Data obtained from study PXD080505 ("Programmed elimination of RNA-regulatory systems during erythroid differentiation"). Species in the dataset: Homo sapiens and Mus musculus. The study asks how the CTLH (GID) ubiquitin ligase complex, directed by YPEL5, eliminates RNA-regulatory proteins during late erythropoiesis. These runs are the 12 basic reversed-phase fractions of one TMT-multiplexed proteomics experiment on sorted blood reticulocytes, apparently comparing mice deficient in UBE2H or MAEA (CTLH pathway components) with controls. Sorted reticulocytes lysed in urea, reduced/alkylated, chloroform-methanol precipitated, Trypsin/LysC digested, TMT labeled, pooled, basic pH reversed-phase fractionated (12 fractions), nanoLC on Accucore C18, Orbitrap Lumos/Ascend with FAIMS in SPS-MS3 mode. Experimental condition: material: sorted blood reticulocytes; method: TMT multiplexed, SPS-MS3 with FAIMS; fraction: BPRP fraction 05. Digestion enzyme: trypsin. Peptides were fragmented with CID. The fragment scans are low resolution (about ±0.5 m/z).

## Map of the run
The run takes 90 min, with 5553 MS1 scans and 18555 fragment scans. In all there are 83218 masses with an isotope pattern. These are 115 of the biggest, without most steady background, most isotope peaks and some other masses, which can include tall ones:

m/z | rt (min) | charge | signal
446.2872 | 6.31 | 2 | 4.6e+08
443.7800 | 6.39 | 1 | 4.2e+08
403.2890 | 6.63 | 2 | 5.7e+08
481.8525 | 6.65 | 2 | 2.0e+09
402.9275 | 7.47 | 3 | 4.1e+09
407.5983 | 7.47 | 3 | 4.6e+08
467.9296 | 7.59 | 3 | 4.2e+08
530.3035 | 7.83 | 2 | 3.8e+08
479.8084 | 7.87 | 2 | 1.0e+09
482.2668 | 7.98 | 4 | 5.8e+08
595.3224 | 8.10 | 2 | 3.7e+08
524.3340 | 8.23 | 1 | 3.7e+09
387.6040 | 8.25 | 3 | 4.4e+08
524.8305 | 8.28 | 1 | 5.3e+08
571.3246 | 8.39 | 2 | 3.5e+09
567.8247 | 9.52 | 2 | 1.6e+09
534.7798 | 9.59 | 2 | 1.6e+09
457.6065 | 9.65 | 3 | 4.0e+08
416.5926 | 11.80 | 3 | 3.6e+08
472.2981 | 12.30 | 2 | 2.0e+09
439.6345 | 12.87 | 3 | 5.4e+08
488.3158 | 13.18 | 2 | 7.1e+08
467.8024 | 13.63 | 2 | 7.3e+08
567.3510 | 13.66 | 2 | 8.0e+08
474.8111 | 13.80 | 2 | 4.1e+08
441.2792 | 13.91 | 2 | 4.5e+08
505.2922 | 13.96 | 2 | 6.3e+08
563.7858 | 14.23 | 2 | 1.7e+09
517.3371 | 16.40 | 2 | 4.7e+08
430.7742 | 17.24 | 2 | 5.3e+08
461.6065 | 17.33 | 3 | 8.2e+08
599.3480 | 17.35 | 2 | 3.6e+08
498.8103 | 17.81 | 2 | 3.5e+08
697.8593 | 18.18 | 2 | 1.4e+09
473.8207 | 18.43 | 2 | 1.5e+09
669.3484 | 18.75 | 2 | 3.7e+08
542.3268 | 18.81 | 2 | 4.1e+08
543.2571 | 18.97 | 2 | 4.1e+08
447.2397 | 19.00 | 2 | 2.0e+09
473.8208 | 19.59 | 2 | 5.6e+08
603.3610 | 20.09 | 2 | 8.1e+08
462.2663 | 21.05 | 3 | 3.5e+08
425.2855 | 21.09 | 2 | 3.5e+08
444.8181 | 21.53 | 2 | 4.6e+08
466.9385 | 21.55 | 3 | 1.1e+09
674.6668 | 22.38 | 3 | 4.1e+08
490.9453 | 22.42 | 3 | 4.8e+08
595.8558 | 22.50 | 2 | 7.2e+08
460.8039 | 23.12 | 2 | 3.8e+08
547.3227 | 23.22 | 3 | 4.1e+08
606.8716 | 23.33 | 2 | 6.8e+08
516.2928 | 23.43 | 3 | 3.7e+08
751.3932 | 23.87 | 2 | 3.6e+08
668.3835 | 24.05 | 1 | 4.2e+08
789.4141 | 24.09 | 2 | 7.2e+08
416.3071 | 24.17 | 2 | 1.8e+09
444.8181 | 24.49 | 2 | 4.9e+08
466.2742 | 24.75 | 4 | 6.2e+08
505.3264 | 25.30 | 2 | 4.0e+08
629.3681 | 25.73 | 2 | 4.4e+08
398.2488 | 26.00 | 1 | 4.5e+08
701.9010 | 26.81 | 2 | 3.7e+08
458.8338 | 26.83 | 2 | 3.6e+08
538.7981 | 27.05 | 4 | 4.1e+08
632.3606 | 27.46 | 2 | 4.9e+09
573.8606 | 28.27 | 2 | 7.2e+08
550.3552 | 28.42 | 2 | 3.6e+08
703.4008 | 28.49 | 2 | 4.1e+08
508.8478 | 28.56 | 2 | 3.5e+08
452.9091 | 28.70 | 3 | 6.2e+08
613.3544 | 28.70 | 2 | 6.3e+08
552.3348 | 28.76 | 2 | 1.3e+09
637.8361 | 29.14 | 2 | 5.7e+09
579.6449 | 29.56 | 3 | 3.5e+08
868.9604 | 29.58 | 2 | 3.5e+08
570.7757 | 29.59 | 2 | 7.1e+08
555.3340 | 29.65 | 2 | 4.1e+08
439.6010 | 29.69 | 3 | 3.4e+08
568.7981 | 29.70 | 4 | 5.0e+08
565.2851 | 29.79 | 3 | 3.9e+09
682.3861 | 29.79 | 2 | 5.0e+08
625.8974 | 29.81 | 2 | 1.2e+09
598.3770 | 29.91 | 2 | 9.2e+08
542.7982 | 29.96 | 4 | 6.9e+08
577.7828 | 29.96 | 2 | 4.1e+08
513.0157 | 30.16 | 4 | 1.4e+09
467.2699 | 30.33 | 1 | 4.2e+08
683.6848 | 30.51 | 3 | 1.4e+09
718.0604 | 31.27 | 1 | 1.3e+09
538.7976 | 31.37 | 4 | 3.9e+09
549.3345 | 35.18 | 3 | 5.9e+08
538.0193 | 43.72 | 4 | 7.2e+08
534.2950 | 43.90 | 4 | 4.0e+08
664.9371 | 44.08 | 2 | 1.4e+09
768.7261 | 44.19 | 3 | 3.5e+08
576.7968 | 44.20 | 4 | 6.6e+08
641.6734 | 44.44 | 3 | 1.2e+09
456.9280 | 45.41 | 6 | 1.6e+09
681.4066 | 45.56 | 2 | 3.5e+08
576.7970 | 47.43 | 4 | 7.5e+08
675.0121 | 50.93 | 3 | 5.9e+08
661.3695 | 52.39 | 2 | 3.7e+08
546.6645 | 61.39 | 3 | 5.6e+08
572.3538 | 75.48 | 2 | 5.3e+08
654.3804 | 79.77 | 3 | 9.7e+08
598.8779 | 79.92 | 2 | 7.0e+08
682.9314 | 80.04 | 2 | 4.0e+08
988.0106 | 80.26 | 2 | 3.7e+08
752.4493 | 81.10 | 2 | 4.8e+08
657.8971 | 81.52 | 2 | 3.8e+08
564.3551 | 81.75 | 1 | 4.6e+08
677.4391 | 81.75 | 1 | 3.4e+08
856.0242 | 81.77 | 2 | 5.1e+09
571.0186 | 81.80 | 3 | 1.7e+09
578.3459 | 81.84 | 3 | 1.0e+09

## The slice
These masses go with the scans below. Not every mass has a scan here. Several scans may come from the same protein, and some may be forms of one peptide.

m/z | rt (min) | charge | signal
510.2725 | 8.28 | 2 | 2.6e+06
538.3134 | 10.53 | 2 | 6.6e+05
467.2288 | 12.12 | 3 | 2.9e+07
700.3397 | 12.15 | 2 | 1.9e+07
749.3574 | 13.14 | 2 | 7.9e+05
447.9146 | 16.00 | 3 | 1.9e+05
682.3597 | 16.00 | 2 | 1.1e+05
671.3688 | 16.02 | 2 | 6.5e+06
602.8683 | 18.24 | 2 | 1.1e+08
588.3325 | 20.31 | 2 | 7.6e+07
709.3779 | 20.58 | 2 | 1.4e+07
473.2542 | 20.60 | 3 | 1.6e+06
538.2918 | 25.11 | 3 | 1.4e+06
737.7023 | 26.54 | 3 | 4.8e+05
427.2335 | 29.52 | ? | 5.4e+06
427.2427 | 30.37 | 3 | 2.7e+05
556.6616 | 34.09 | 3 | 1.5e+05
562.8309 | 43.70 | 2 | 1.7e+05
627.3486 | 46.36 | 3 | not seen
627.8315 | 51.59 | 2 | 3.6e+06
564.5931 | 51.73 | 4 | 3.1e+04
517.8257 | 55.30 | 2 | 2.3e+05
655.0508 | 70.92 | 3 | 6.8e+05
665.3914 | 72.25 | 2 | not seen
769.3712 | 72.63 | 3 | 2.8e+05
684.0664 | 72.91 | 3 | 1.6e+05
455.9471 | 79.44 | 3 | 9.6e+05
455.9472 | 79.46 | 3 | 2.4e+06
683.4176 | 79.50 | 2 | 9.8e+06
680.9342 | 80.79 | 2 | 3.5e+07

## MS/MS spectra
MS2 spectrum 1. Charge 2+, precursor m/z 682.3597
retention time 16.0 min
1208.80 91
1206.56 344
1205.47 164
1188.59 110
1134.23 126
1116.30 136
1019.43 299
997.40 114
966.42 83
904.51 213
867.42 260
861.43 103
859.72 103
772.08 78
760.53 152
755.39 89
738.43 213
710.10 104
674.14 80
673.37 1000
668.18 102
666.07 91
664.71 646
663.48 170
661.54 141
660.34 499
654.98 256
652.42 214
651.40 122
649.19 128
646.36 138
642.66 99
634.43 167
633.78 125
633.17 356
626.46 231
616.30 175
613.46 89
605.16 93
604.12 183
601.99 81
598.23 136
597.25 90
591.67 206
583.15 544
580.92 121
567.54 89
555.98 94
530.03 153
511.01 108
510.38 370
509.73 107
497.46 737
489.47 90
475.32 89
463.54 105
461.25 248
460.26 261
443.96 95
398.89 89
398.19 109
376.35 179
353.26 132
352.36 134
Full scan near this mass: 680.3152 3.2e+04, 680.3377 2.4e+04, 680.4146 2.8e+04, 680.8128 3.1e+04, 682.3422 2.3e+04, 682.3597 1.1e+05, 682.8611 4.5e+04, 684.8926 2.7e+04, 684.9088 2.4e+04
Fragment matches: {"y1": 376.35, "y2": 475.32, "y6^2+": 510.38, "y3": 626.46, "prec-H2O^2+": 673.37, "b4": 738.43, "y4": 755.39, "y6": 1019.43}
Possible sequences: {"[TMT6plex]-DTYEEVK[TMT6plex] + a sodium ion in place of a proton (+21.982 Da) (site open)": "75%", "[TMT6plex]-DDRNEEK[TMT6plex]": "5%"}
More than one sequence is compatible with the scan.
Protein: Ethanolamine-phosphate cytidylyltransferase (Pcyt2, Q922E4), if the peptide is right

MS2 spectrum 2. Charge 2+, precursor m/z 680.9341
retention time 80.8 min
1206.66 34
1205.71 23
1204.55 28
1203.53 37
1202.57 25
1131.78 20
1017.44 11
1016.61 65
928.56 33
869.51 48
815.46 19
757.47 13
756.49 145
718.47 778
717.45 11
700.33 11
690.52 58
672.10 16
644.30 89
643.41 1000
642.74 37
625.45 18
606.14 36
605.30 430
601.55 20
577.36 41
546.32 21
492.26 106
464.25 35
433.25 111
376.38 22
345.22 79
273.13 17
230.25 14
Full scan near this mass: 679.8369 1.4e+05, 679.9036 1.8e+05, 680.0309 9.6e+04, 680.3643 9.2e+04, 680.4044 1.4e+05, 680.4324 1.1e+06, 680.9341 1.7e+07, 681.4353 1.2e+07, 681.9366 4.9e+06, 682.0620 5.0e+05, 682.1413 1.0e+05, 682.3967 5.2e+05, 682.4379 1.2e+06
Fragment matches: {"b1": 345.22, "y1": 376.38, "y2": 433.25, "a2": 464.25, "b2": 492.26, "y3": 546.32, "a3": 577.36, "b3": 605.30, "b3 13C": 606.14, "y4": 643.41, "y4 13C": 644.30, "a4": 690.52, "b4": 718.47, "y5": 756.49, "y5 13C": 757.47, "b5": 815.46, "y6": 869.51, "b6": 928.56, "y7": 1016.61, "y7 13C": 1017.44}
Possible sequences: {"[TMT6plex]-DFLIPIGK[TMT6plex]": "99%"}
Protein: Pyruvate dehydrogenase E1 component subunit beta, mitochondrial (Pdhb, Q9D051)

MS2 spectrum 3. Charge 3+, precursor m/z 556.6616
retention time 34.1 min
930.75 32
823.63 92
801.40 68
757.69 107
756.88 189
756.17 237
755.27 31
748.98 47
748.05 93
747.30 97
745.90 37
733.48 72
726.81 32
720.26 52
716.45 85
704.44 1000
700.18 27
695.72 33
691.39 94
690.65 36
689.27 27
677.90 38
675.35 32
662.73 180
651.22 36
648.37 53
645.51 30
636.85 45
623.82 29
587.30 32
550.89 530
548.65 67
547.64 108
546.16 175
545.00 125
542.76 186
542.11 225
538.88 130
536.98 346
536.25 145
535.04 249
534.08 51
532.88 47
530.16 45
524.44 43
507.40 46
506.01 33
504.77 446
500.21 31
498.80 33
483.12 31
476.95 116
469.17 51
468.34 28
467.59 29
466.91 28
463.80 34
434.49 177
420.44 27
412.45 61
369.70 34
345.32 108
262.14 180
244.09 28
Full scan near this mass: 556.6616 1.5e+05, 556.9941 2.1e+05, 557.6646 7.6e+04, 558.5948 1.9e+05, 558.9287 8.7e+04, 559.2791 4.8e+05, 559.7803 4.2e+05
Fragment matches: {"y3": 345.32, "y7^2+": 412.45, "y8^2+": 476.95, "prec-H2O^3+": 550.89, "b7^2+": 662.73, "b8^2+": 691.39, "b2": 716.45, "y7": 823.63}
Possible sequences: {"[TMT6plex]-K[TMT6plex]EELTLEGIR + a sodium ion in place of a proton (+21.982 Da) (site open)": "90%"}
Protein: Eukaryotic initiation factor 4A-I (Eif4a1, P60843)

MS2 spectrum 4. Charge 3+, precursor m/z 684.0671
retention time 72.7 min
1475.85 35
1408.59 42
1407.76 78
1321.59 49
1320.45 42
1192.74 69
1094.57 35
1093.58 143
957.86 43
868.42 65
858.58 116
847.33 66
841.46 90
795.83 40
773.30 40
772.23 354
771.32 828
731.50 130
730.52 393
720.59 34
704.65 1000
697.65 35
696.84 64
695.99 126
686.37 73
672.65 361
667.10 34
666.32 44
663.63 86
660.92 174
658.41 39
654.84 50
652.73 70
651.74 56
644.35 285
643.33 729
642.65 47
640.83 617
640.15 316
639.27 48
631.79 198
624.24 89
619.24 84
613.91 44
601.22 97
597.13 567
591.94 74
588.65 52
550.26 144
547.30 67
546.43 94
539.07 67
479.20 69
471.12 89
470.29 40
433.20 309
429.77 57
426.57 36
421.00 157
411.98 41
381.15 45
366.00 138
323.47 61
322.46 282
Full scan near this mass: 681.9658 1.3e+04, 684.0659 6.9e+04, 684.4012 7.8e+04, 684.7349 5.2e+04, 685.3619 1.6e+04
Fragment matches: {"y4^2+": 322.46, "y5^2+": 366.00, "y6^2+": 429.77, "y2": 433.20, "y7-H2O^2+": 470.29, "b2": 471.12, "y7^2+": 479.20, "y3": 546.43, "y9^2+": 591.94, "b8^2+": 597.13, "y10-NH3^2+ or y10-H2O^2+": 631.79, "b3-H2O": 639.27, "y10^2+": 640.83, "y4": 643.33, "y4 13C": 644.35, "b9^2+": 660.92, "b10^2+": 704.65, "y5": 730.52, "y5 13C": 731.50, "b4": 771.32, "b4 13C": 772.23, "y6-NH3": 841.46, "y6": 858.58, "b5": 868.42, "b7": 1093.58, "b7 13C": 1094.57, "b8": 1192.74, "b10": 1407.76, "b10 13C": 1408.59}
Possible sequences: {"[TMT6plex]-QLWNPPQVQSPLGK[TMT6plex]": "99%"}
Protein: Nonsense-mediated mRNA decay factor SMG7 (Smg7, Q5RJH6)

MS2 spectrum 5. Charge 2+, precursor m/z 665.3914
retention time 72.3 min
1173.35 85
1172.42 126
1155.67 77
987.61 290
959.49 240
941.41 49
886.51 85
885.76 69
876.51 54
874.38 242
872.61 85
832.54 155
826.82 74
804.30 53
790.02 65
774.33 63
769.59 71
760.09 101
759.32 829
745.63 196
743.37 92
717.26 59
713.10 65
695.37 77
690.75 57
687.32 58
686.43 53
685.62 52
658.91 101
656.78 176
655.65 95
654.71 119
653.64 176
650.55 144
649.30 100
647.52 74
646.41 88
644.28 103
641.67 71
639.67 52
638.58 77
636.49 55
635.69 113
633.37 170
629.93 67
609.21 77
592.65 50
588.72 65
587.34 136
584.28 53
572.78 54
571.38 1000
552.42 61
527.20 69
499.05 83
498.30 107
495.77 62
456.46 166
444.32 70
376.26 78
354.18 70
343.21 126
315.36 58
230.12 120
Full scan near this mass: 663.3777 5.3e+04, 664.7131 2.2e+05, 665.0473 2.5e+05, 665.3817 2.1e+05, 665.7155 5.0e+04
Fragment matches: {"a1": 315.36, "b1": 343.21, "y3-NH3": 354.18, "b2": 456.46, "y5": 571.38, "b3": 587.34, "b4": 644.28, "y6": 686.43, "y7": 743.37, "b5": 759.32, "b6": 872.61, "y8": 874.38, "b7-H2O": 941.41, "b7": 959.49, "y9": 987.61, "b9": 1155.67}
Possible sequences: {"[TMT6plex]-LLMGDLSPVR": "99%"}
Protein: ATP-binding cassette sub-family F member 3 (Abcf3, Q8K268)

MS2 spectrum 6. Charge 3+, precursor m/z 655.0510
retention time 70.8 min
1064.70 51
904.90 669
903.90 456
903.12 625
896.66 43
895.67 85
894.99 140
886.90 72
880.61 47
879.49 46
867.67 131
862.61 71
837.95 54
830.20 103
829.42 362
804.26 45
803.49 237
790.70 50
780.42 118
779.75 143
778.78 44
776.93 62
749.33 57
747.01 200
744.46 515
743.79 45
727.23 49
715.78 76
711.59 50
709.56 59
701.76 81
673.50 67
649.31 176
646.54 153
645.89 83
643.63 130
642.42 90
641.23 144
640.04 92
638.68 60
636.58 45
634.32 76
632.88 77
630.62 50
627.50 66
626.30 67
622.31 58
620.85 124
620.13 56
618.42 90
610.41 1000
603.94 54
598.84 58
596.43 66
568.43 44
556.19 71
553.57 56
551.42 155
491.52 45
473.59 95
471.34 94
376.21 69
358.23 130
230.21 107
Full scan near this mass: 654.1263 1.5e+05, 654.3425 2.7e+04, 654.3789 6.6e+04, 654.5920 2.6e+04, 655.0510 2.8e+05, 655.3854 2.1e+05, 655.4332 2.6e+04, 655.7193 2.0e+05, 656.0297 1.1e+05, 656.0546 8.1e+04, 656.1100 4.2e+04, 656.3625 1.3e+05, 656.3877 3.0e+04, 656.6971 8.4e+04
Fragment matches: {"b1": 358.23, "b2": 471.34, "y7^2+": 551.42, "b6^2+": 610.41, "b3": 618.42, "prec-H2O^3+": 649.31, "y9^2+": 673.50, "y6": 744.46, "y10^2+": 747.01, "b4": 749.33, "b9^2+": 780.42, "y11^2+": 803.49, "b10^2+": 829.42, "b5": 862.61, "b11^2+": 894.99}
Possible sequences: {"[TMT6plex]-QLFMLK[TMT6plex]PNQVMR": "99%"}
Protein: Protein 4.2 (Epb42, P49222)

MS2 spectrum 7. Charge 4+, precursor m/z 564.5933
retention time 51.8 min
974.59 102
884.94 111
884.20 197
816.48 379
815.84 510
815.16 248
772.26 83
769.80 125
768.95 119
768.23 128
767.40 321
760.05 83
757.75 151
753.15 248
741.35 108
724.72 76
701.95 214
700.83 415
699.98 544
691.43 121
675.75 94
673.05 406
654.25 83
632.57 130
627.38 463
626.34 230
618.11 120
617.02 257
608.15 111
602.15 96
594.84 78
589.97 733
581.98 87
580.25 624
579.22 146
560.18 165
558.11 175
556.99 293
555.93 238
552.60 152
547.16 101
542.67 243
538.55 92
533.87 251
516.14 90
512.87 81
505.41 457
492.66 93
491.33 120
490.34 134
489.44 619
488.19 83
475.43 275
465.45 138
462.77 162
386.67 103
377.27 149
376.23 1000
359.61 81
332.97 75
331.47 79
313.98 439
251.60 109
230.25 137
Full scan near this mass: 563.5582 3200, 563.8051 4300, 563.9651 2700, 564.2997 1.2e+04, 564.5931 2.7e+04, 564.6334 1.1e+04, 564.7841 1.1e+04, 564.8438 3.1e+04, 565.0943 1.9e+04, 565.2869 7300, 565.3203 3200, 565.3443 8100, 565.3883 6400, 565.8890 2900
Fragment matches: {"y3^2+": 313.98, "a1": 332.97, "y1": 376.23, "y1 13C": 377.27, "y2": 489.44, "y2 13C": 490.34, "y7^2+": 512.87, "prec-H2O^4+": 560.18, "b13^3+": 589.97, "y3": 626.34, "b14^3+": 627.38, "y14^3+": 632.57, "b9^2+": 673.05, "y4": 741.35, "y10^2+": 769.80, "b12^2+": 815.84, "b13^2+": 884.20}
Possible sequences: {"[TMT6plex]-MVGNSGK[TMT6plex]VIGIDHIK[TMT6plex]": "90%"}
Protein: Protein-L-isoaspartate(D-aspartate) O-methyltransferase (Pcmt1, P23506)

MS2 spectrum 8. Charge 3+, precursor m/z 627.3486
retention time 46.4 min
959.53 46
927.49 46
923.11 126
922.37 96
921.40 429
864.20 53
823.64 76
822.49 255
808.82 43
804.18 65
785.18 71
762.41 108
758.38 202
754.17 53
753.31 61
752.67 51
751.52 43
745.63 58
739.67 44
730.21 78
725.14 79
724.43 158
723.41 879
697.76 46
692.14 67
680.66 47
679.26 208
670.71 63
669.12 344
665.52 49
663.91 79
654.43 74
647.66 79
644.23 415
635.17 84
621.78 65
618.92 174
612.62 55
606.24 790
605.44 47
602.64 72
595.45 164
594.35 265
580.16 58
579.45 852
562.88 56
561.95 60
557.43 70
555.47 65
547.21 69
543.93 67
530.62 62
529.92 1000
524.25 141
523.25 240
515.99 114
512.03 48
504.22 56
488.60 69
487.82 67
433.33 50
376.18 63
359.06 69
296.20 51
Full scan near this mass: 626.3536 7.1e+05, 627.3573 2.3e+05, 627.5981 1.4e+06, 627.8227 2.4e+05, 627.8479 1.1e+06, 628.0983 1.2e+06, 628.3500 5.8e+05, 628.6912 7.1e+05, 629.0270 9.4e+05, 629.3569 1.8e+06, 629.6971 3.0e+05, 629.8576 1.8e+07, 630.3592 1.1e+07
Fragment matches: {"y1": 376.18, "y2": 523.25, "b7^2+": 529.92, "y7^2+": 561.95, "b8^2+": 579.45, "y3": 594.35, "b9^2+": 644.23, "b10^2+": 679.26, "y4": 723.41, "y4 13C": 724.43, "b5": 758.38, "y5": 822.49, "y5 13C": 823.64, "b6": 921.40, "b6 13C": 922.37, "y6": 959.53}
Possible sequences: {"[TMT6plex]-NETALYHVEAFK[TMT6plex]": "95%"}
Protein: Multiple inositol polyphosphate phosphatase 1 (Minpp1, Q9Z2L6)

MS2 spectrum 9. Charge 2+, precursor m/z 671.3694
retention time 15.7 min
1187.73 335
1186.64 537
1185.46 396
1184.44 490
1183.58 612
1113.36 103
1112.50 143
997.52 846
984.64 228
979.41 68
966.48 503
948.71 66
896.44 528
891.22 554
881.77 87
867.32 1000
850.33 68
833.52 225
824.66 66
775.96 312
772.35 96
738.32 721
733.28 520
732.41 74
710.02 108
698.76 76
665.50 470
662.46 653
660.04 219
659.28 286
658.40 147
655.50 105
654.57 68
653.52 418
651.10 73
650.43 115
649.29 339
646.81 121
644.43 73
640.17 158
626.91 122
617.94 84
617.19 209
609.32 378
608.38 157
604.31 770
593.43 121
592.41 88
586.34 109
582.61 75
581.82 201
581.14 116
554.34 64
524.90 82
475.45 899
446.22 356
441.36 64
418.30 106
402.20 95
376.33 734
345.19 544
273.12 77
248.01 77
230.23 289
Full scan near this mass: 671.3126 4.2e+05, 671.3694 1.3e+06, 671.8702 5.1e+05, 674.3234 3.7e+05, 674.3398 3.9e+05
Fragment matches: {"b1": 345.19, "y1": 376.33, "a2": 418.30, "b2": 446.22, "y2": 475.45, "y3-H2O": 586.34, "y3": 604.31, "b3": 609.32, "prec-H2O^2+": 662.46, "y4": 733.28, "b4": 738.32, "b5-NH3": 850.33, "b5": 867.32, "y5": 896.44, "b6": 966.48, "y6-H2O": 979.41, "y6": 997.52}
Possible sequences: {"[TMT6plex]-DTYEEVK[TMT6plex]": "99%"}
Protein: Ethanolamine-phosphate cytidylyltransferase (Pcyt2, Q922E4)

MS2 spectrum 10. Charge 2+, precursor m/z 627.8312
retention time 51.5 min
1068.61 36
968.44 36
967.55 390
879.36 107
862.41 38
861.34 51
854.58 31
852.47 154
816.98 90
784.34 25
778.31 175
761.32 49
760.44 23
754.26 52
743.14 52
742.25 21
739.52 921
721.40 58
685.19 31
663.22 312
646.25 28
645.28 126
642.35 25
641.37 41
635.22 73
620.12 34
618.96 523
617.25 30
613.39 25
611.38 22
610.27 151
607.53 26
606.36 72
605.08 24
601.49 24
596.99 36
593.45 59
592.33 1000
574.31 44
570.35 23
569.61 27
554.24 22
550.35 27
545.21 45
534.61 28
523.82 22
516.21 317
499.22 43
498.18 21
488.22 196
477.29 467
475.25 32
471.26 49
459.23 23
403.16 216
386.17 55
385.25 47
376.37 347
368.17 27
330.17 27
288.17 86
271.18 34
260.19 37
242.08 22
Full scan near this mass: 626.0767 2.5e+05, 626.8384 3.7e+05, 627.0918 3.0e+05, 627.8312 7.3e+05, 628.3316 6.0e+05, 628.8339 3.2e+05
Fragment matches: {"a2": 260.19, "b2": 288.17, "y1": 376.37, "b3": 403.16, "y2": 477.29, "a4": 488.22, "b4-H2O": 498.18, "b4": 516.21, "y3-H2O": 574.31, "y3": 592.33, "y3 13C": 593.45, "prec-H2O^2+": 618.96, "b5-H2O": 645.28, "b5-H2O 13C": 646.25, "b5": 663.22, "y4-H2O": 721.40, "y4": 739.52, "b6": 778.31, "y5": 852.47, "b7-H2O": 861.34, "b7": 879.36, "y6": 967.55, "y6 13C": 968.44, "y7": 1068.61}
Possible sequences: {"WTDLFDTK[TMT6plex]": "99%"}
Protein: Tripeptidyl-peptidase 2 (Tpp2, Q64514)

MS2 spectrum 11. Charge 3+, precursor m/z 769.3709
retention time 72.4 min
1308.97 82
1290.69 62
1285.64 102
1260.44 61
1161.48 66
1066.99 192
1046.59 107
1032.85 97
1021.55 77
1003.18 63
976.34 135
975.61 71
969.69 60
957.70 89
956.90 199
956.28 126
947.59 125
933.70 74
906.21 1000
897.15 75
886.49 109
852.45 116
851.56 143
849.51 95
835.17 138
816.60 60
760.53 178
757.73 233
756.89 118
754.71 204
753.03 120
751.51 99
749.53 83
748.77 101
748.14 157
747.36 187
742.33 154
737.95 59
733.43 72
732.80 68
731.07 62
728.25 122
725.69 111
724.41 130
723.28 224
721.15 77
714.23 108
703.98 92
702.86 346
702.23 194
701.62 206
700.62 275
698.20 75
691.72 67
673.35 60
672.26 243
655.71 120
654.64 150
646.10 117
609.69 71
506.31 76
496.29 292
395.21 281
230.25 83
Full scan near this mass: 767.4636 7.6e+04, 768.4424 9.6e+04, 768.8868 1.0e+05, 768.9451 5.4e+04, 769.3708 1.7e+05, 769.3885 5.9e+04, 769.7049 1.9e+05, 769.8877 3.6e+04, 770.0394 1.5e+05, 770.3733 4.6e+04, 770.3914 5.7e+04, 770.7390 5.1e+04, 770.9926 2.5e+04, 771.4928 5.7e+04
Fragment matches: {"y3": 395.21, "y4": 496.29, "b4": 672.26, "b4 13C": 673.35, "y6": 723.28, "y6 13C": 724.41, "b10^2+": 728.25, "b12^2+": 849.51, "y7": 851.56, "b6": 886.49, "b13-H2O^2+": 897.15, "b13^2+": 906.21, "b14-H2O^2+": 947.59, "b14^2+": 956.90, "b7": 1046.59, "b16^2+": 1066.99, "b8": 1161.48, "y10": 1260.44, "b9-H2O": 1290.69}
Possible sequences: {"[TMT6plex]-LTVEVDC[Carbamidomethyl]DM[Oxidation]FQNLTGYR": "99%"}
Protein: Protein 4.2 (Epb42, P49222)

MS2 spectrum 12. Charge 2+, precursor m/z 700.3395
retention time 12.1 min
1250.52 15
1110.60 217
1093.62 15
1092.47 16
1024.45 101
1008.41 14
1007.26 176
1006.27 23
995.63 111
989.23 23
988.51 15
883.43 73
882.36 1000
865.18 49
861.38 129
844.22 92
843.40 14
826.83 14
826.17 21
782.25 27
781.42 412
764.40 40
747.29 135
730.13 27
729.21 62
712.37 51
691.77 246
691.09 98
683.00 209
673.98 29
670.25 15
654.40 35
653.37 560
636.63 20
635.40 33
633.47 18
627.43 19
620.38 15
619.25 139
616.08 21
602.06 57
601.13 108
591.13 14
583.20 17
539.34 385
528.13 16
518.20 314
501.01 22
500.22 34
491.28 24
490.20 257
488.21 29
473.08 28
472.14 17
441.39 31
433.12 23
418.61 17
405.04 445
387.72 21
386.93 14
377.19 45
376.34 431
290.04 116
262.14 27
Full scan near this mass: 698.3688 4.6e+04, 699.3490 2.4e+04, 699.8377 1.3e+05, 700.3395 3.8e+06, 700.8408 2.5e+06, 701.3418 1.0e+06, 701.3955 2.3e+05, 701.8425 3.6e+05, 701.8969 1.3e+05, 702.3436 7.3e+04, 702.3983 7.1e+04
Fragment matches: {"a2": 262.14, "b2": 290.04, "y1": 376.34, "b3": 405.04, "a4": 490.20, "b4-H2O": 500.22, "b4": 518.20, "y2": 539.34, "b5-H2O": 601.13, "b5": 619.25, "b5 13C": 620.38, "y3-H2O": 635.40, "y3": 653.37, "y3 13C": 654.40, "prec-H2O^2+": 691.09, "b6-H2O": 729.21, "b6-H2O 13C": 730.13, "b6": 747.29, "y4-NH3": 764.40, "y4": 781.42, "y4 13C": 782.25, "b7-NH3": 844.22, "b7": 861.38, "y5": 882.36, "y5 13C": 883.43, "y6": 995.63, "b8-H2O": 1006.27, "b8-NH3": 1007.26, "b8-NH3 13C": 1008.41, "b8": 1024.45, "y7": 1110.60}
Possible sequences: {"C[Carbamidomethyl]EDITQNYK[TMT6plex]": "99%"}
Protein: Protein 4.2 (Epb42, P49222)

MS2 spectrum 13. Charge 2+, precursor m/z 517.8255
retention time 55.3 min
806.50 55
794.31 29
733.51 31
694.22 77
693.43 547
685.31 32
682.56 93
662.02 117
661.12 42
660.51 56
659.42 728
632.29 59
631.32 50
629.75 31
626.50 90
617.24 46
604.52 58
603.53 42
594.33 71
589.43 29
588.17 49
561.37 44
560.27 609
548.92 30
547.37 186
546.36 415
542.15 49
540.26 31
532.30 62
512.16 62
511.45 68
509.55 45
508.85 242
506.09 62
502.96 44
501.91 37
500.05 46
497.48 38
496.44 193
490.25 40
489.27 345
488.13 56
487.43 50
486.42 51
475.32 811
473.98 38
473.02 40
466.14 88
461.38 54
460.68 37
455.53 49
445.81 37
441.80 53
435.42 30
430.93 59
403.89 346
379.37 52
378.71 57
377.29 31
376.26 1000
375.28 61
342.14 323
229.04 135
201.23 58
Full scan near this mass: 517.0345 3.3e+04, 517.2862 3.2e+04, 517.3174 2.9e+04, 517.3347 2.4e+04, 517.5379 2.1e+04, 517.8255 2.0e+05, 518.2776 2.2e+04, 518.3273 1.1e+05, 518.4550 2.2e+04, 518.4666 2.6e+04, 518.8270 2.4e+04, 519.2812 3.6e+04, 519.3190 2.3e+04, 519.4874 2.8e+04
Fragment matches: {"b2": 229.04, "b3": 342.14, "y1": 376.26, "y1 13C": 377.29, "y5^2+": 403.89, "y2": 475.32, "b4": 489.27, "b4 13C": 490.25, "prec-H2O^2+": 508.85, "a5": 532.30, "y3": 546.36, "y3 13C": 547.37, "b5": 560.27, "b5 13C": 561.37, "b6": 659.42, "b6 13C": 660.51, "y4": 693.43, "y5": 806.50}
Possible sequences: {"DIIFAVK[TMT6plex]": "99%"}
Protein: Pyruvate dehydrogenase E1 component subunit beta, mitochondrial (Pdhb, Q9D051)

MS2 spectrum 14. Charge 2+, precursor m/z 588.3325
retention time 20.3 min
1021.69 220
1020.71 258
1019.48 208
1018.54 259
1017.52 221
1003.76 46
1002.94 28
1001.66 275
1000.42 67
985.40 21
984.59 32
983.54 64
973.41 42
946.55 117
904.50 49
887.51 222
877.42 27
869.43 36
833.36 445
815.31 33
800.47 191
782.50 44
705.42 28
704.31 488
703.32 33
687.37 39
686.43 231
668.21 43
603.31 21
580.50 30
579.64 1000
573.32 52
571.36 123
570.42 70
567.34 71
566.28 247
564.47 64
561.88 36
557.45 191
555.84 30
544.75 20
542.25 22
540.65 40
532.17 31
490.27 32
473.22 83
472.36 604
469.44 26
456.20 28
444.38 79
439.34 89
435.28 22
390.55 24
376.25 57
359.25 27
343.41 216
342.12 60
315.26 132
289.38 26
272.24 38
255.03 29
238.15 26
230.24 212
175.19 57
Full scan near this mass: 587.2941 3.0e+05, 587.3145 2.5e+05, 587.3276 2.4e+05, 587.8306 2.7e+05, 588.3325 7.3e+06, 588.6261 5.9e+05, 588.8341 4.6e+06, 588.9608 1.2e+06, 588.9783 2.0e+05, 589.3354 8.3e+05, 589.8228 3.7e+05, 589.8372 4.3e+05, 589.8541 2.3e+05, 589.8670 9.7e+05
Fragment matches: {"y1": 175.19, "a1": 315.26, "b1": 343.41, "y3-NH3": 359.25, "y3": 376.25, "a2": 444.38, "b2": 472.36, "b2 13C": 473.22, "y4": 490.27, "a3": 557.45, "y5-H2O": 573.32, "prec-H2O^2+": 579.64, "b4": 686.43, "y6": 704.31, "y6 13C": 705.42, "b5-H2O": 782.50, "b5": 800.47, "y7-H2O": 815.31, "y7": 833.36, "b6-H2O": 869.43, "b6": 887.51, "b7-H2O": 983.54, "b7": 1001.66}
Possible sequences: {"[TMT6plex]-LELTNSNR": "98%"}
Protein: Protein 4.2 (Epb42, P49222)

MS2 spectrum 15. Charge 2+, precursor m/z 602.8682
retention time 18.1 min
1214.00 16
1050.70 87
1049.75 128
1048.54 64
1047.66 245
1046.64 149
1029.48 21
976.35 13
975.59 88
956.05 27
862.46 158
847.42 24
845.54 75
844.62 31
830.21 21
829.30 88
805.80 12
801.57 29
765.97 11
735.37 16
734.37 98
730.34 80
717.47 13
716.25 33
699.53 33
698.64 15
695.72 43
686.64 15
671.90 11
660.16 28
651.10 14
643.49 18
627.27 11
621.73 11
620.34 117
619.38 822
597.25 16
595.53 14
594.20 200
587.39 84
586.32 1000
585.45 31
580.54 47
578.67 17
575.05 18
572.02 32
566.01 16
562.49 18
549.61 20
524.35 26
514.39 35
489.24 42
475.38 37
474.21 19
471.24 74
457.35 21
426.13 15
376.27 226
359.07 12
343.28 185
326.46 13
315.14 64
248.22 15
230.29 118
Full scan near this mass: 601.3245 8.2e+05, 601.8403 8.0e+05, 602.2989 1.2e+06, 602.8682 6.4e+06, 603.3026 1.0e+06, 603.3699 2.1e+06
Fragment matches: {"a1": 315.14, "b1": 343.28, "y1": 376.27, "y2-H2O": 457.35, "b2": 471.24, "y2": 475.38, "b3": 586.32, "b3 13C": 587.39, "y4": 619.38, "y4 13C": 620.34, "b5": 730.34, "y5": 734.37, "y5 13C": 735.37, "b6": 829.30, "b6 13C": 830.21, "y6-NH3": 845.54, "y6": 862.46}
Possible sequences: {"[TMT6plex]-LQDGSVK[TMT6plex]": "99%"}
Protein: Protein-L-isoaspartate(D-aspartate) O-methyltransferase (Pcmt1, P23506)

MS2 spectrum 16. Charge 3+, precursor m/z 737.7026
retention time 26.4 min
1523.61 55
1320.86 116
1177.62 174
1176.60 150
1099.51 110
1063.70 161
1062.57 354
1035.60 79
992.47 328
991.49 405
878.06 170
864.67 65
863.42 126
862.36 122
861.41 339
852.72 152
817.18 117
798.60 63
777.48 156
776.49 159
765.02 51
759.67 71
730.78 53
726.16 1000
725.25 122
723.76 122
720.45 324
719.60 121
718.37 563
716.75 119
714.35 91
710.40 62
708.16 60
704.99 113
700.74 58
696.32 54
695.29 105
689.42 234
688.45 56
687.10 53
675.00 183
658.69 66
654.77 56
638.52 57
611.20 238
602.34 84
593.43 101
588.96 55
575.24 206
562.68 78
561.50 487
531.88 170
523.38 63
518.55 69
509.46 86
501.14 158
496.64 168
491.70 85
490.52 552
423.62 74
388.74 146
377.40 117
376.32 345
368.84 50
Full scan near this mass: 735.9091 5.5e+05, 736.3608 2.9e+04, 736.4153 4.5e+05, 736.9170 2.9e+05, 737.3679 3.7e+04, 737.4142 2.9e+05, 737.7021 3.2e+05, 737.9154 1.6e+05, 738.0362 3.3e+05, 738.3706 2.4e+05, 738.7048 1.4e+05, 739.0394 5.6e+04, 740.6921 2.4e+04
Fragment matches: {"y1": 376.32, "y1 13C": 377.40, "y5^2+": 388.74, "y2": 490.52, "y2 13C": 491.70, "y8-H2O^2+": 509.46, "y8^2+": 518.55, "b7^2+": 531.88, "y3": 561.50, "y3 13C": 562.68, "y9^2+": 575.24, "b8^2+": 588.96, "y10^2+": 611.20, "b10^2+": 675.00, "y4": 689.42, "b11^2+": 718.37, "y12^2+": 725.25, "y5": 776.49, "y13^2+": 798.60, "b13-H2O^2+": 817.18, "b14-H2O^2+": 852.72, "b14^2+": 861.41, "y6 or y14^2+": 863.42, "b6": 991.49, "b6 13C": 992.47, "y8": 1035.60, "b7": 1062.57, "b7 13C": 1063.70, "b8": 1176.60}
Possible sequences: {"[TMT6plex]-QEEFDIANN[Deamidated]GSSQANK[TMT6plex]": "90%"}
Protein: Tripeptidyl-peptidase 2 (Tpp2, Q64514)

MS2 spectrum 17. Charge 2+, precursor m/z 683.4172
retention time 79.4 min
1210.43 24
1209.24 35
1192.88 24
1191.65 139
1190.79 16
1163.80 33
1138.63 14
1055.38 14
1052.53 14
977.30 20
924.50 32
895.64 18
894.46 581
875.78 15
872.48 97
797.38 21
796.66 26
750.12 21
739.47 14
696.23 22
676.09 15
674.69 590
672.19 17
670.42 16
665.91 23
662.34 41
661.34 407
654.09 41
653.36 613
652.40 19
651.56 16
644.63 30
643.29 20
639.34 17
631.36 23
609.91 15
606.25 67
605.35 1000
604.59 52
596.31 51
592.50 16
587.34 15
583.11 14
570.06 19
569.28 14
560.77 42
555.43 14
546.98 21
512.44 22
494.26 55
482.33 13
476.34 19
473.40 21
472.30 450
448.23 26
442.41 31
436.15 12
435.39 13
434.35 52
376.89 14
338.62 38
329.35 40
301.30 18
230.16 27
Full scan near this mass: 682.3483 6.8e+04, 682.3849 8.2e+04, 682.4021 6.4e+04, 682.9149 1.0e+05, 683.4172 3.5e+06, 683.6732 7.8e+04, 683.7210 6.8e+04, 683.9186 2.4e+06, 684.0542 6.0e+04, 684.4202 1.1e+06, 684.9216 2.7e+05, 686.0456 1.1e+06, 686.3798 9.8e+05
Fragment matches: {"b1": 329.35, "b2": 442.41, "y4": 472.30, "y4 13C": 473.40, "prec-H2O^2+": 674.69, "b6": 894.46, "b6 13C": 895.64, "y8": 924.50, "a9": 1163.80, "b9": 1191.65}
Possible sequences: {"[TMT6plex]-VLITTDLLAR + a sodium ion in place of a proton (+21.982 Da) (site open)": "90%"}
Protein: Eukaryotic initiation factor 4A-I (Eif4a1, P60843) (or a close relative)

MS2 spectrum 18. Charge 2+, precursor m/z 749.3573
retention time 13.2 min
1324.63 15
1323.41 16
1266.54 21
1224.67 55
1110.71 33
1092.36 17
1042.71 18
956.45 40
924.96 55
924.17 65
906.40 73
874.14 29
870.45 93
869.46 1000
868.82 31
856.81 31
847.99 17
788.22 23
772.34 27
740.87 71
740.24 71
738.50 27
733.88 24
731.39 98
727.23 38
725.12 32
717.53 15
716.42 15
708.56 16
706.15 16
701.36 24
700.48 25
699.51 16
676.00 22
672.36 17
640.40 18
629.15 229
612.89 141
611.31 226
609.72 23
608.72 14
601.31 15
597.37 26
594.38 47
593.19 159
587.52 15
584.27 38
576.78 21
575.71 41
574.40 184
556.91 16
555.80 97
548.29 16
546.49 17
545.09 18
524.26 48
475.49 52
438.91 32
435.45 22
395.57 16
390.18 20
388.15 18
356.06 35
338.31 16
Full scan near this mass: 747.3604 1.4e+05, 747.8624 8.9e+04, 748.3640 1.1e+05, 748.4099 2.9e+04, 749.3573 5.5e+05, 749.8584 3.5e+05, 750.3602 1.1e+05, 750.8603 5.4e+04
Fragment matches: {"y4": 390.18, "y9^2+": 435.45, "b6-H2O": 524.26, "y12^2+": 555.80, "y6": 574.40, "y13^2+": 584.27, "b7-H2O": 611.31, "y14^2+": 612.89, "b7": 629.15, "y8": 772.34, "y9": 869.46, "y9 13C": 870.45, "b10-H2O": 906.40, "y10": 956.45, "y12": 1110.71, "y14": 1224.67, "b14": 1266.54}
Possible sequences: {"SWGGPGSPPTPSGTGR": "99%"}
Protein: Sesquipedalian-2 (Pheta2, Q14B98)

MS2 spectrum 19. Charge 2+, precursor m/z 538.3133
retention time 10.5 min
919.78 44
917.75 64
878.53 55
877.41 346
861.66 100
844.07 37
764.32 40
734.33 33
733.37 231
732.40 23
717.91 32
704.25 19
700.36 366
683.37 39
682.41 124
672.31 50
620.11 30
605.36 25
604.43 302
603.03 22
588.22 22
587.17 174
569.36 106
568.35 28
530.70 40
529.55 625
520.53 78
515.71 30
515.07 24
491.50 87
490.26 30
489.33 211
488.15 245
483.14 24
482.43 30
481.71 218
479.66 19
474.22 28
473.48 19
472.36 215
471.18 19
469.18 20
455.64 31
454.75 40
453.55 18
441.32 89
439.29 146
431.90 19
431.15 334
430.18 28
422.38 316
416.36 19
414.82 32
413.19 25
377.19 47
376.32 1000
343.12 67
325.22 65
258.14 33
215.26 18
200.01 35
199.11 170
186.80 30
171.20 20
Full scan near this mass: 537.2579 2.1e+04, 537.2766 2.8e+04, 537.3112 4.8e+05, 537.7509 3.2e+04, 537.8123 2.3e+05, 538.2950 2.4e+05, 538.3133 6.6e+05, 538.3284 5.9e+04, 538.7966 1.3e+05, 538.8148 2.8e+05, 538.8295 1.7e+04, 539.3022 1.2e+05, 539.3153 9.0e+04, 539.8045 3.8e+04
Fragment matches: {"b3-H2O": 325.22, "b3": 343.12, "y1": 376.32, "y1 13C": 377.19, "y5-H2O^2+": 422.38, "y5^2+": 431.15, "b4 or y2-NH3": 472.36, "y6^2+": 481.71, "prec-H2O^2+": 529.55, "b5-H2O": 569.36, "b5": 587.17, "b5 13C": 588.22, "y3": 604.43, "y3 13C": 605.36, "b6-H2O": 682.41, "b6": 700.36, "y4": 733.37, "y4 13C": 734.33, "y5": 861.66}
Possible sequences: {"ITQEDIK[TMT6plex]": "98%"}
Protein: Ubiquitin carboxyl-terminal hydrolase 47 (Usp47, Q8BY87) (or a close relative)

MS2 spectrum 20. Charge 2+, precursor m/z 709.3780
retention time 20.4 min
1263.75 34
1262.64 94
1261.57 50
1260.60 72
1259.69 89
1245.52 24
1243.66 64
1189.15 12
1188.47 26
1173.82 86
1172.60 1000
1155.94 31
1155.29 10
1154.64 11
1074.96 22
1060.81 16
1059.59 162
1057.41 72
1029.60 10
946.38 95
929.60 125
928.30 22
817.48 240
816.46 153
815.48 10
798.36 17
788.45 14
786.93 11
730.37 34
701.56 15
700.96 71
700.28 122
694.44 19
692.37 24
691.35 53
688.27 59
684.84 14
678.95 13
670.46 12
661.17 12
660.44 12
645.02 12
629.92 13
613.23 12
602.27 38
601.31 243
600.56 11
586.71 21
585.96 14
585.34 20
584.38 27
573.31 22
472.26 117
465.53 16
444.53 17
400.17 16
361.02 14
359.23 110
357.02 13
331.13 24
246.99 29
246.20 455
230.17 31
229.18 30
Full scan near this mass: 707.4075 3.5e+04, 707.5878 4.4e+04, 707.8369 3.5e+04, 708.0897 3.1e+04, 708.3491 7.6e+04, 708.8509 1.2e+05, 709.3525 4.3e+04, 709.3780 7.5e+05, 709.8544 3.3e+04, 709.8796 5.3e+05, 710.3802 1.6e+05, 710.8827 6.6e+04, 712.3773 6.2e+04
Fragment matches: {"y2-NH3": 229.18, "y2": 246.20, "a1": 331.13, "b1": 359.23, "b2": 472.26, "a3": 573.31, "b3": 601.31, "b4": 688.27, "prec-H2O^2+": 700.28, "y6": 730.37, "b5": 816.46, "y7": 817.48, "b6": 929.60, "y8": 946.38, "y9": 1059.59, "b8": 1172.60, "b9": 1243.66}
Possible sequences: {"[TMT6plex]-ELESQLQDAR": "99%"}
Protein: Sesquipedalian-2 (Pheta2, Q14B98)

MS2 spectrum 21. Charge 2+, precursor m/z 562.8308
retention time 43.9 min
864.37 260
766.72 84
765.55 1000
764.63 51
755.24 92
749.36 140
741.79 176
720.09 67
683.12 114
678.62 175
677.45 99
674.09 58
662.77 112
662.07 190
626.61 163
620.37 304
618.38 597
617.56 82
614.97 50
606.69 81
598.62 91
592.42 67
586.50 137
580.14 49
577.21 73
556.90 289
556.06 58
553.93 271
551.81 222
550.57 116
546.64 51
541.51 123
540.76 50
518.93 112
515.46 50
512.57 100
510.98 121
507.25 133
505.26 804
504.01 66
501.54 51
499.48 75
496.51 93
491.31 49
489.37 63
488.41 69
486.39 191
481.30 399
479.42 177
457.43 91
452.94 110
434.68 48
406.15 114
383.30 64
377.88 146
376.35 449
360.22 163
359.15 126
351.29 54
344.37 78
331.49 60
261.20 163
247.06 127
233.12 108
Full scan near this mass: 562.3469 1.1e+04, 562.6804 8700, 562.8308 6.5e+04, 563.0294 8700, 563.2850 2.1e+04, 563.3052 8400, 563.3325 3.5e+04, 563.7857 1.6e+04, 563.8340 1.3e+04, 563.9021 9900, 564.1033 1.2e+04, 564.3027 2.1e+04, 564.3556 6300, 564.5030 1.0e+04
Fragment matches: {"a2": 233.12, "b2": 261.20, "b3": 360.22, "y1": 376.35, "y4^2+": 383.30, "y6^2+": 481.30, "y2": 505.26, "b4": 507.25, "prec-H2O^2+": 553.93, "a5": 592.42, "y3": 618.38, "b5": 620.37, "b6": 749.36, "y4": 765.55, "y4 13C": 766.72}
Possible sequences: {"YPVFLEK[TMT6plex]": "99%"}
Protein: 26S proteasome non-ATPase regulatory subunit 5 (Psmd5, Q8BJY1)

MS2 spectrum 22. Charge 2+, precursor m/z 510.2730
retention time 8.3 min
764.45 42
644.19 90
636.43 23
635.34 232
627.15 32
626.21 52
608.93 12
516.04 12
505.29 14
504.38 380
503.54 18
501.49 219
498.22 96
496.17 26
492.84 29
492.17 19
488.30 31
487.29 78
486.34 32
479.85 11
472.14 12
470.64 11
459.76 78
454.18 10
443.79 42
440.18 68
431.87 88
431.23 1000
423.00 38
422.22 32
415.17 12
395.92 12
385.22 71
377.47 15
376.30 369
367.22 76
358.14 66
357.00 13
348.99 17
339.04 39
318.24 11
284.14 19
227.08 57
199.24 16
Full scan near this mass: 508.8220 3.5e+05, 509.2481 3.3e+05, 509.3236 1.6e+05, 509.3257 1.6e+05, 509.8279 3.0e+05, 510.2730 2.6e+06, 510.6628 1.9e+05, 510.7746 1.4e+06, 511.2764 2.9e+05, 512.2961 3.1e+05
Fragment matches: {"b4-H2O": 367.22, "y1": 376.30, "y1 13C": 377.47, "b4": 385.22, "y5^2+": 431.23, "y6^2+": 459.76, "y2-H2O": 486.34, "y2-NH3": 487.29, "b5-H2O": 498.22, "prec-H2O^2+": 501.49, "y2": 504.38, "y2 13C": 505.29, "b6-H2O": 626.21, "y3": 635.34, "y3 13C": 636.43, "b6": 644.19, "y4": 764.45}
Possible sequences: {"TGPEMQK[TMT6plex]": "99%"}
Protein: Multiple inositol polyphosphate phosphatase 1 (Minpp1, Q9Z2L6)

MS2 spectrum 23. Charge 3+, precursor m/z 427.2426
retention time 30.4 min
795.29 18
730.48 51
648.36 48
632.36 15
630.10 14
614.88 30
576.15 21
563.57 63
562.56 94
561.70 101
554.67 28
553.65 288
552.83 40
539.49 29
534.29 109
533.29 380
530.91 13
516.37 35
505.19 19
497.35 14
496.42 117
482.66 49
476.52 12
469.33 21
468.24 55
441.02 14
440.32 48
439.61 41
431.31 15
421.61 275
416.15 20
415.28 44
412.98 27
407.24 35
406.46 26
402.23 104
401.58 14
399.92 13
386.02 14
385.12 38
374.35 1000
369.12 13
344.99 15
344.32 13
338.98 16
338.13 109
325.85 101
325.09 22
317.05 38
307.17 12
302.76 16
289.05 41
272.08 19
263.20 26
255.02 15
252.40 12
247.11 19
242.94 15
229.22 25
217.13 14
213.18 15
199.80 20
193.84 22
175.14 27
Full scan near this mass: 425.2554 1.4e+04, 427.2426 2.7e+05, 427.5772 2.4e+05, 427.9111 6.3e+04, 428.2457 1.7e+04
Fragment matches: {"y1": 175.14, "y2": 289.05, "b4^2+": 374.35, "y3": 402.23, "prec-H2O^3+": 421.61, "b6^2+": 496.42, "y4": 533.29, "y4 13C": 534.29, "b7^2+": 553.65, "y5": 648.36}
Possible sequences: {"[TMT6plex]-RVFDMLNR": "99%"}
Protein: Eukaryotic initiation factor 4A-I (Eif4a1, P60843) (or a close relative)

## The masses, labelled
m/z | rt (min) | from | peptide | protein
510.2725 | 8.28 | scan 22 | TGPEMQK[TMT6plex] | Minpp1
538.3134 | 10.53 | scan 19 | ITQEDIK[TMT6plex] | Usp47 (or a close relative)
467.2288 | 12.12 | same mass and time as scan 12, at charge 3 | C[Carbamidomethyl]EDITQNYK[TMT6plex] | Epb42
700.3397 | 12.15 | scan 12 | C[Carbamidomethyl]EDITQNYK[TMT6plex] | Epb42
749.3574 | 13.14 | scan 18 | SWGGPGSPPTPSGTGR | Pheta2
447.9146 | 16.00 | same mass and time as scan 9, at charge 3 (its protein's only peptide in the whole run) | [TMT6plex]-DTYEEVK[TMT6plex] | Pcyt2 (rests on one peptide)
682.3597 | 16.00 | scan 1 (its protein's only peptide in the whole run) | [TMT6plex]-DTYEEVK[TMT6plex] with a sodium ion in place of a proton (+21.982 Da) (unlocalised) (uncertain) | Pcyt2, if the peptide is right (rests on one peptide)
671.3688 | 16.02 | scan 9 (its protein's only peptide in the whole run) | [TMT6plex]-DTYEEVK[TMT6plex] | Pcyt2 (rests on one peptide)
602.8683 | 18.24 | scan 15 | [TMT6plex]-LQDGSVK[TMT6plex] | Pcmt1
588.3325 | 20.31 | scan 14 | [TMT6plex]-LELTNSNR | Epb42
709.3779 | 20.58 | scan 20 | [TMT6plex]-ELESQLQDAR | Pheta2
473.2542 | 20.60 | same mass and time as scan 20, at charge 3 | [TMT6plex]-ELESQLQDAR | Pheta2
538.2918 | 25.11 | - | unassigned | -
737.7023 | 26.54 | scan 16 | [TMT6plex]-QEEFDIANN[Deamidated]GSSQANK[TMT6plex] | Tpp2
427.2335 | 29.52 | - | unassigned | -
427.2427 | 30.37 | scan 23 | [TMT6plex]-RVFDMLNR | Eif4a1 (or a close relative)
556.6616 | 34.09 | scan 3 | [TMT6plex]-K[TMT6plex]EELTLEGIR + a sodium ion in place of a proton (+21.982 Da) (site open) | Eif4a1
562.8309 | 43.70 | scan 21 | YPVFLEK[TMT6plex] | Psmd5
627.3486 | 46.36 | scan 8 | [TMT6plex]-NETALYHVEAFK[TMT6plex] | Minpp1
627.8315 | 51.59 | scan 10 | WTDLFDTK[TMT6plex] | Tpp2
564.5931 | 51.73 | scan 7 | [TMT6plex]-MVGNSGK[TMT6plex]VIGIDHIK[TMT6plex] | Pcmt1
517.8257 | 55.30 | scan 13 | DIIFAVK[TMT6plex] | Pdhb
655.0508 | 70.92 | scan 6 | [TMT6plex]-QLFMLK[TMT6plex]PNQVMR | Epb42
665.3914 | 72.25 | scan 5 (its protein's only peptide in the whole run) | [TMT6plex]-LLMGDLSPVR | Abcf3 (rests on one peptide)
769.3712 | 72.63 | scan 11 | [TMT6plex]-LTVEVDC[Carbamidomethyl]DM[Oxidation]FQNLTGYR | Epb42
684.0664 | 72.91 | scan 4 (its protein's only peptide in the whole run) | [TMT6plex]-QLWNPPQVQSPLGK[TMT6plex] | Smg7 (rests on one peptide)
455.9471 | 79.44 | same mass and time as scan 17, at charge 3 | [TMT6plex]-VLITTDLLAR + a sodium ion in place of a proton (+21.982 Da) (site open) | Eif4a1 (or a close relative)
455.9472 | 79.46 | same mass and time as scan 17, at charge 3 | [TMT6plex]-VLITTDLLAR + a sodium ion in place of a proton (+21.982 Da) (site open) | Eif4a1 (or a close relative)
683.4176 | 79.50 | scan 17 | [TMT6plex]-VLITTDLLAR with a sodium ion in place of a proton (+21.982 Da) (unlocalised) | Eif4a1 (or a close relative)
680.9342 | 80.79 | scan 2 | [TMT6plex]-DFLIPIGK[TMT6plex] | Pdhb

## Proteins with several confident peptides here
- Scans 2 and 13: 2 peptides of Pyruvate dehydrogenase E1 component subunit beta, mitochondrial (Pdhb, Q9D051). These scans cover residues 220-227 and 348-354 of its 359 residues.
- Scans 3, 17 and 23: 3 peptides of Eukaryotic initiation factor 4A-I (Eif4a1, P60843). These scans cover residues 161-168, 238-247 and 325-334 of its 406 residues. 2 of the peptides could also come from a close relative.
- Scans 6, 11, 12 and 14: 4 peptides of Protein 4.2 (Epb42, P49222). These scans cover residues 404-411, 428-436, 531-542 and 664-680 of its 691 residues.
- Scans 7 and 15: 2 peptides of Protein-L-isoaspartate(D-aspartate) O-methyltransferase (Pcmt1, P23506). These scans cover residues 99-113 and 198-204 of its 227 residues.
- Scans 8 and 22: 2 peptides of Multiple inositol polyphosphate phosphatase 1 (Minpp1, Q9Z2L6). These scans cover residues 236-254 of its 481 residues.
- Scans 10 and 16: 2 peptides of Tripeptidyl-peptidase 2 (Tpp2, Q64514). These scans cover residues 153-168 and 1186-1193 of its 1262 residues.
- Scans 18 and 20: 2 peptides of Sesquipedalian-2 (Pheta2, Q14B98). These scans cover residues 26-41 and 130-139 of its 259 residues.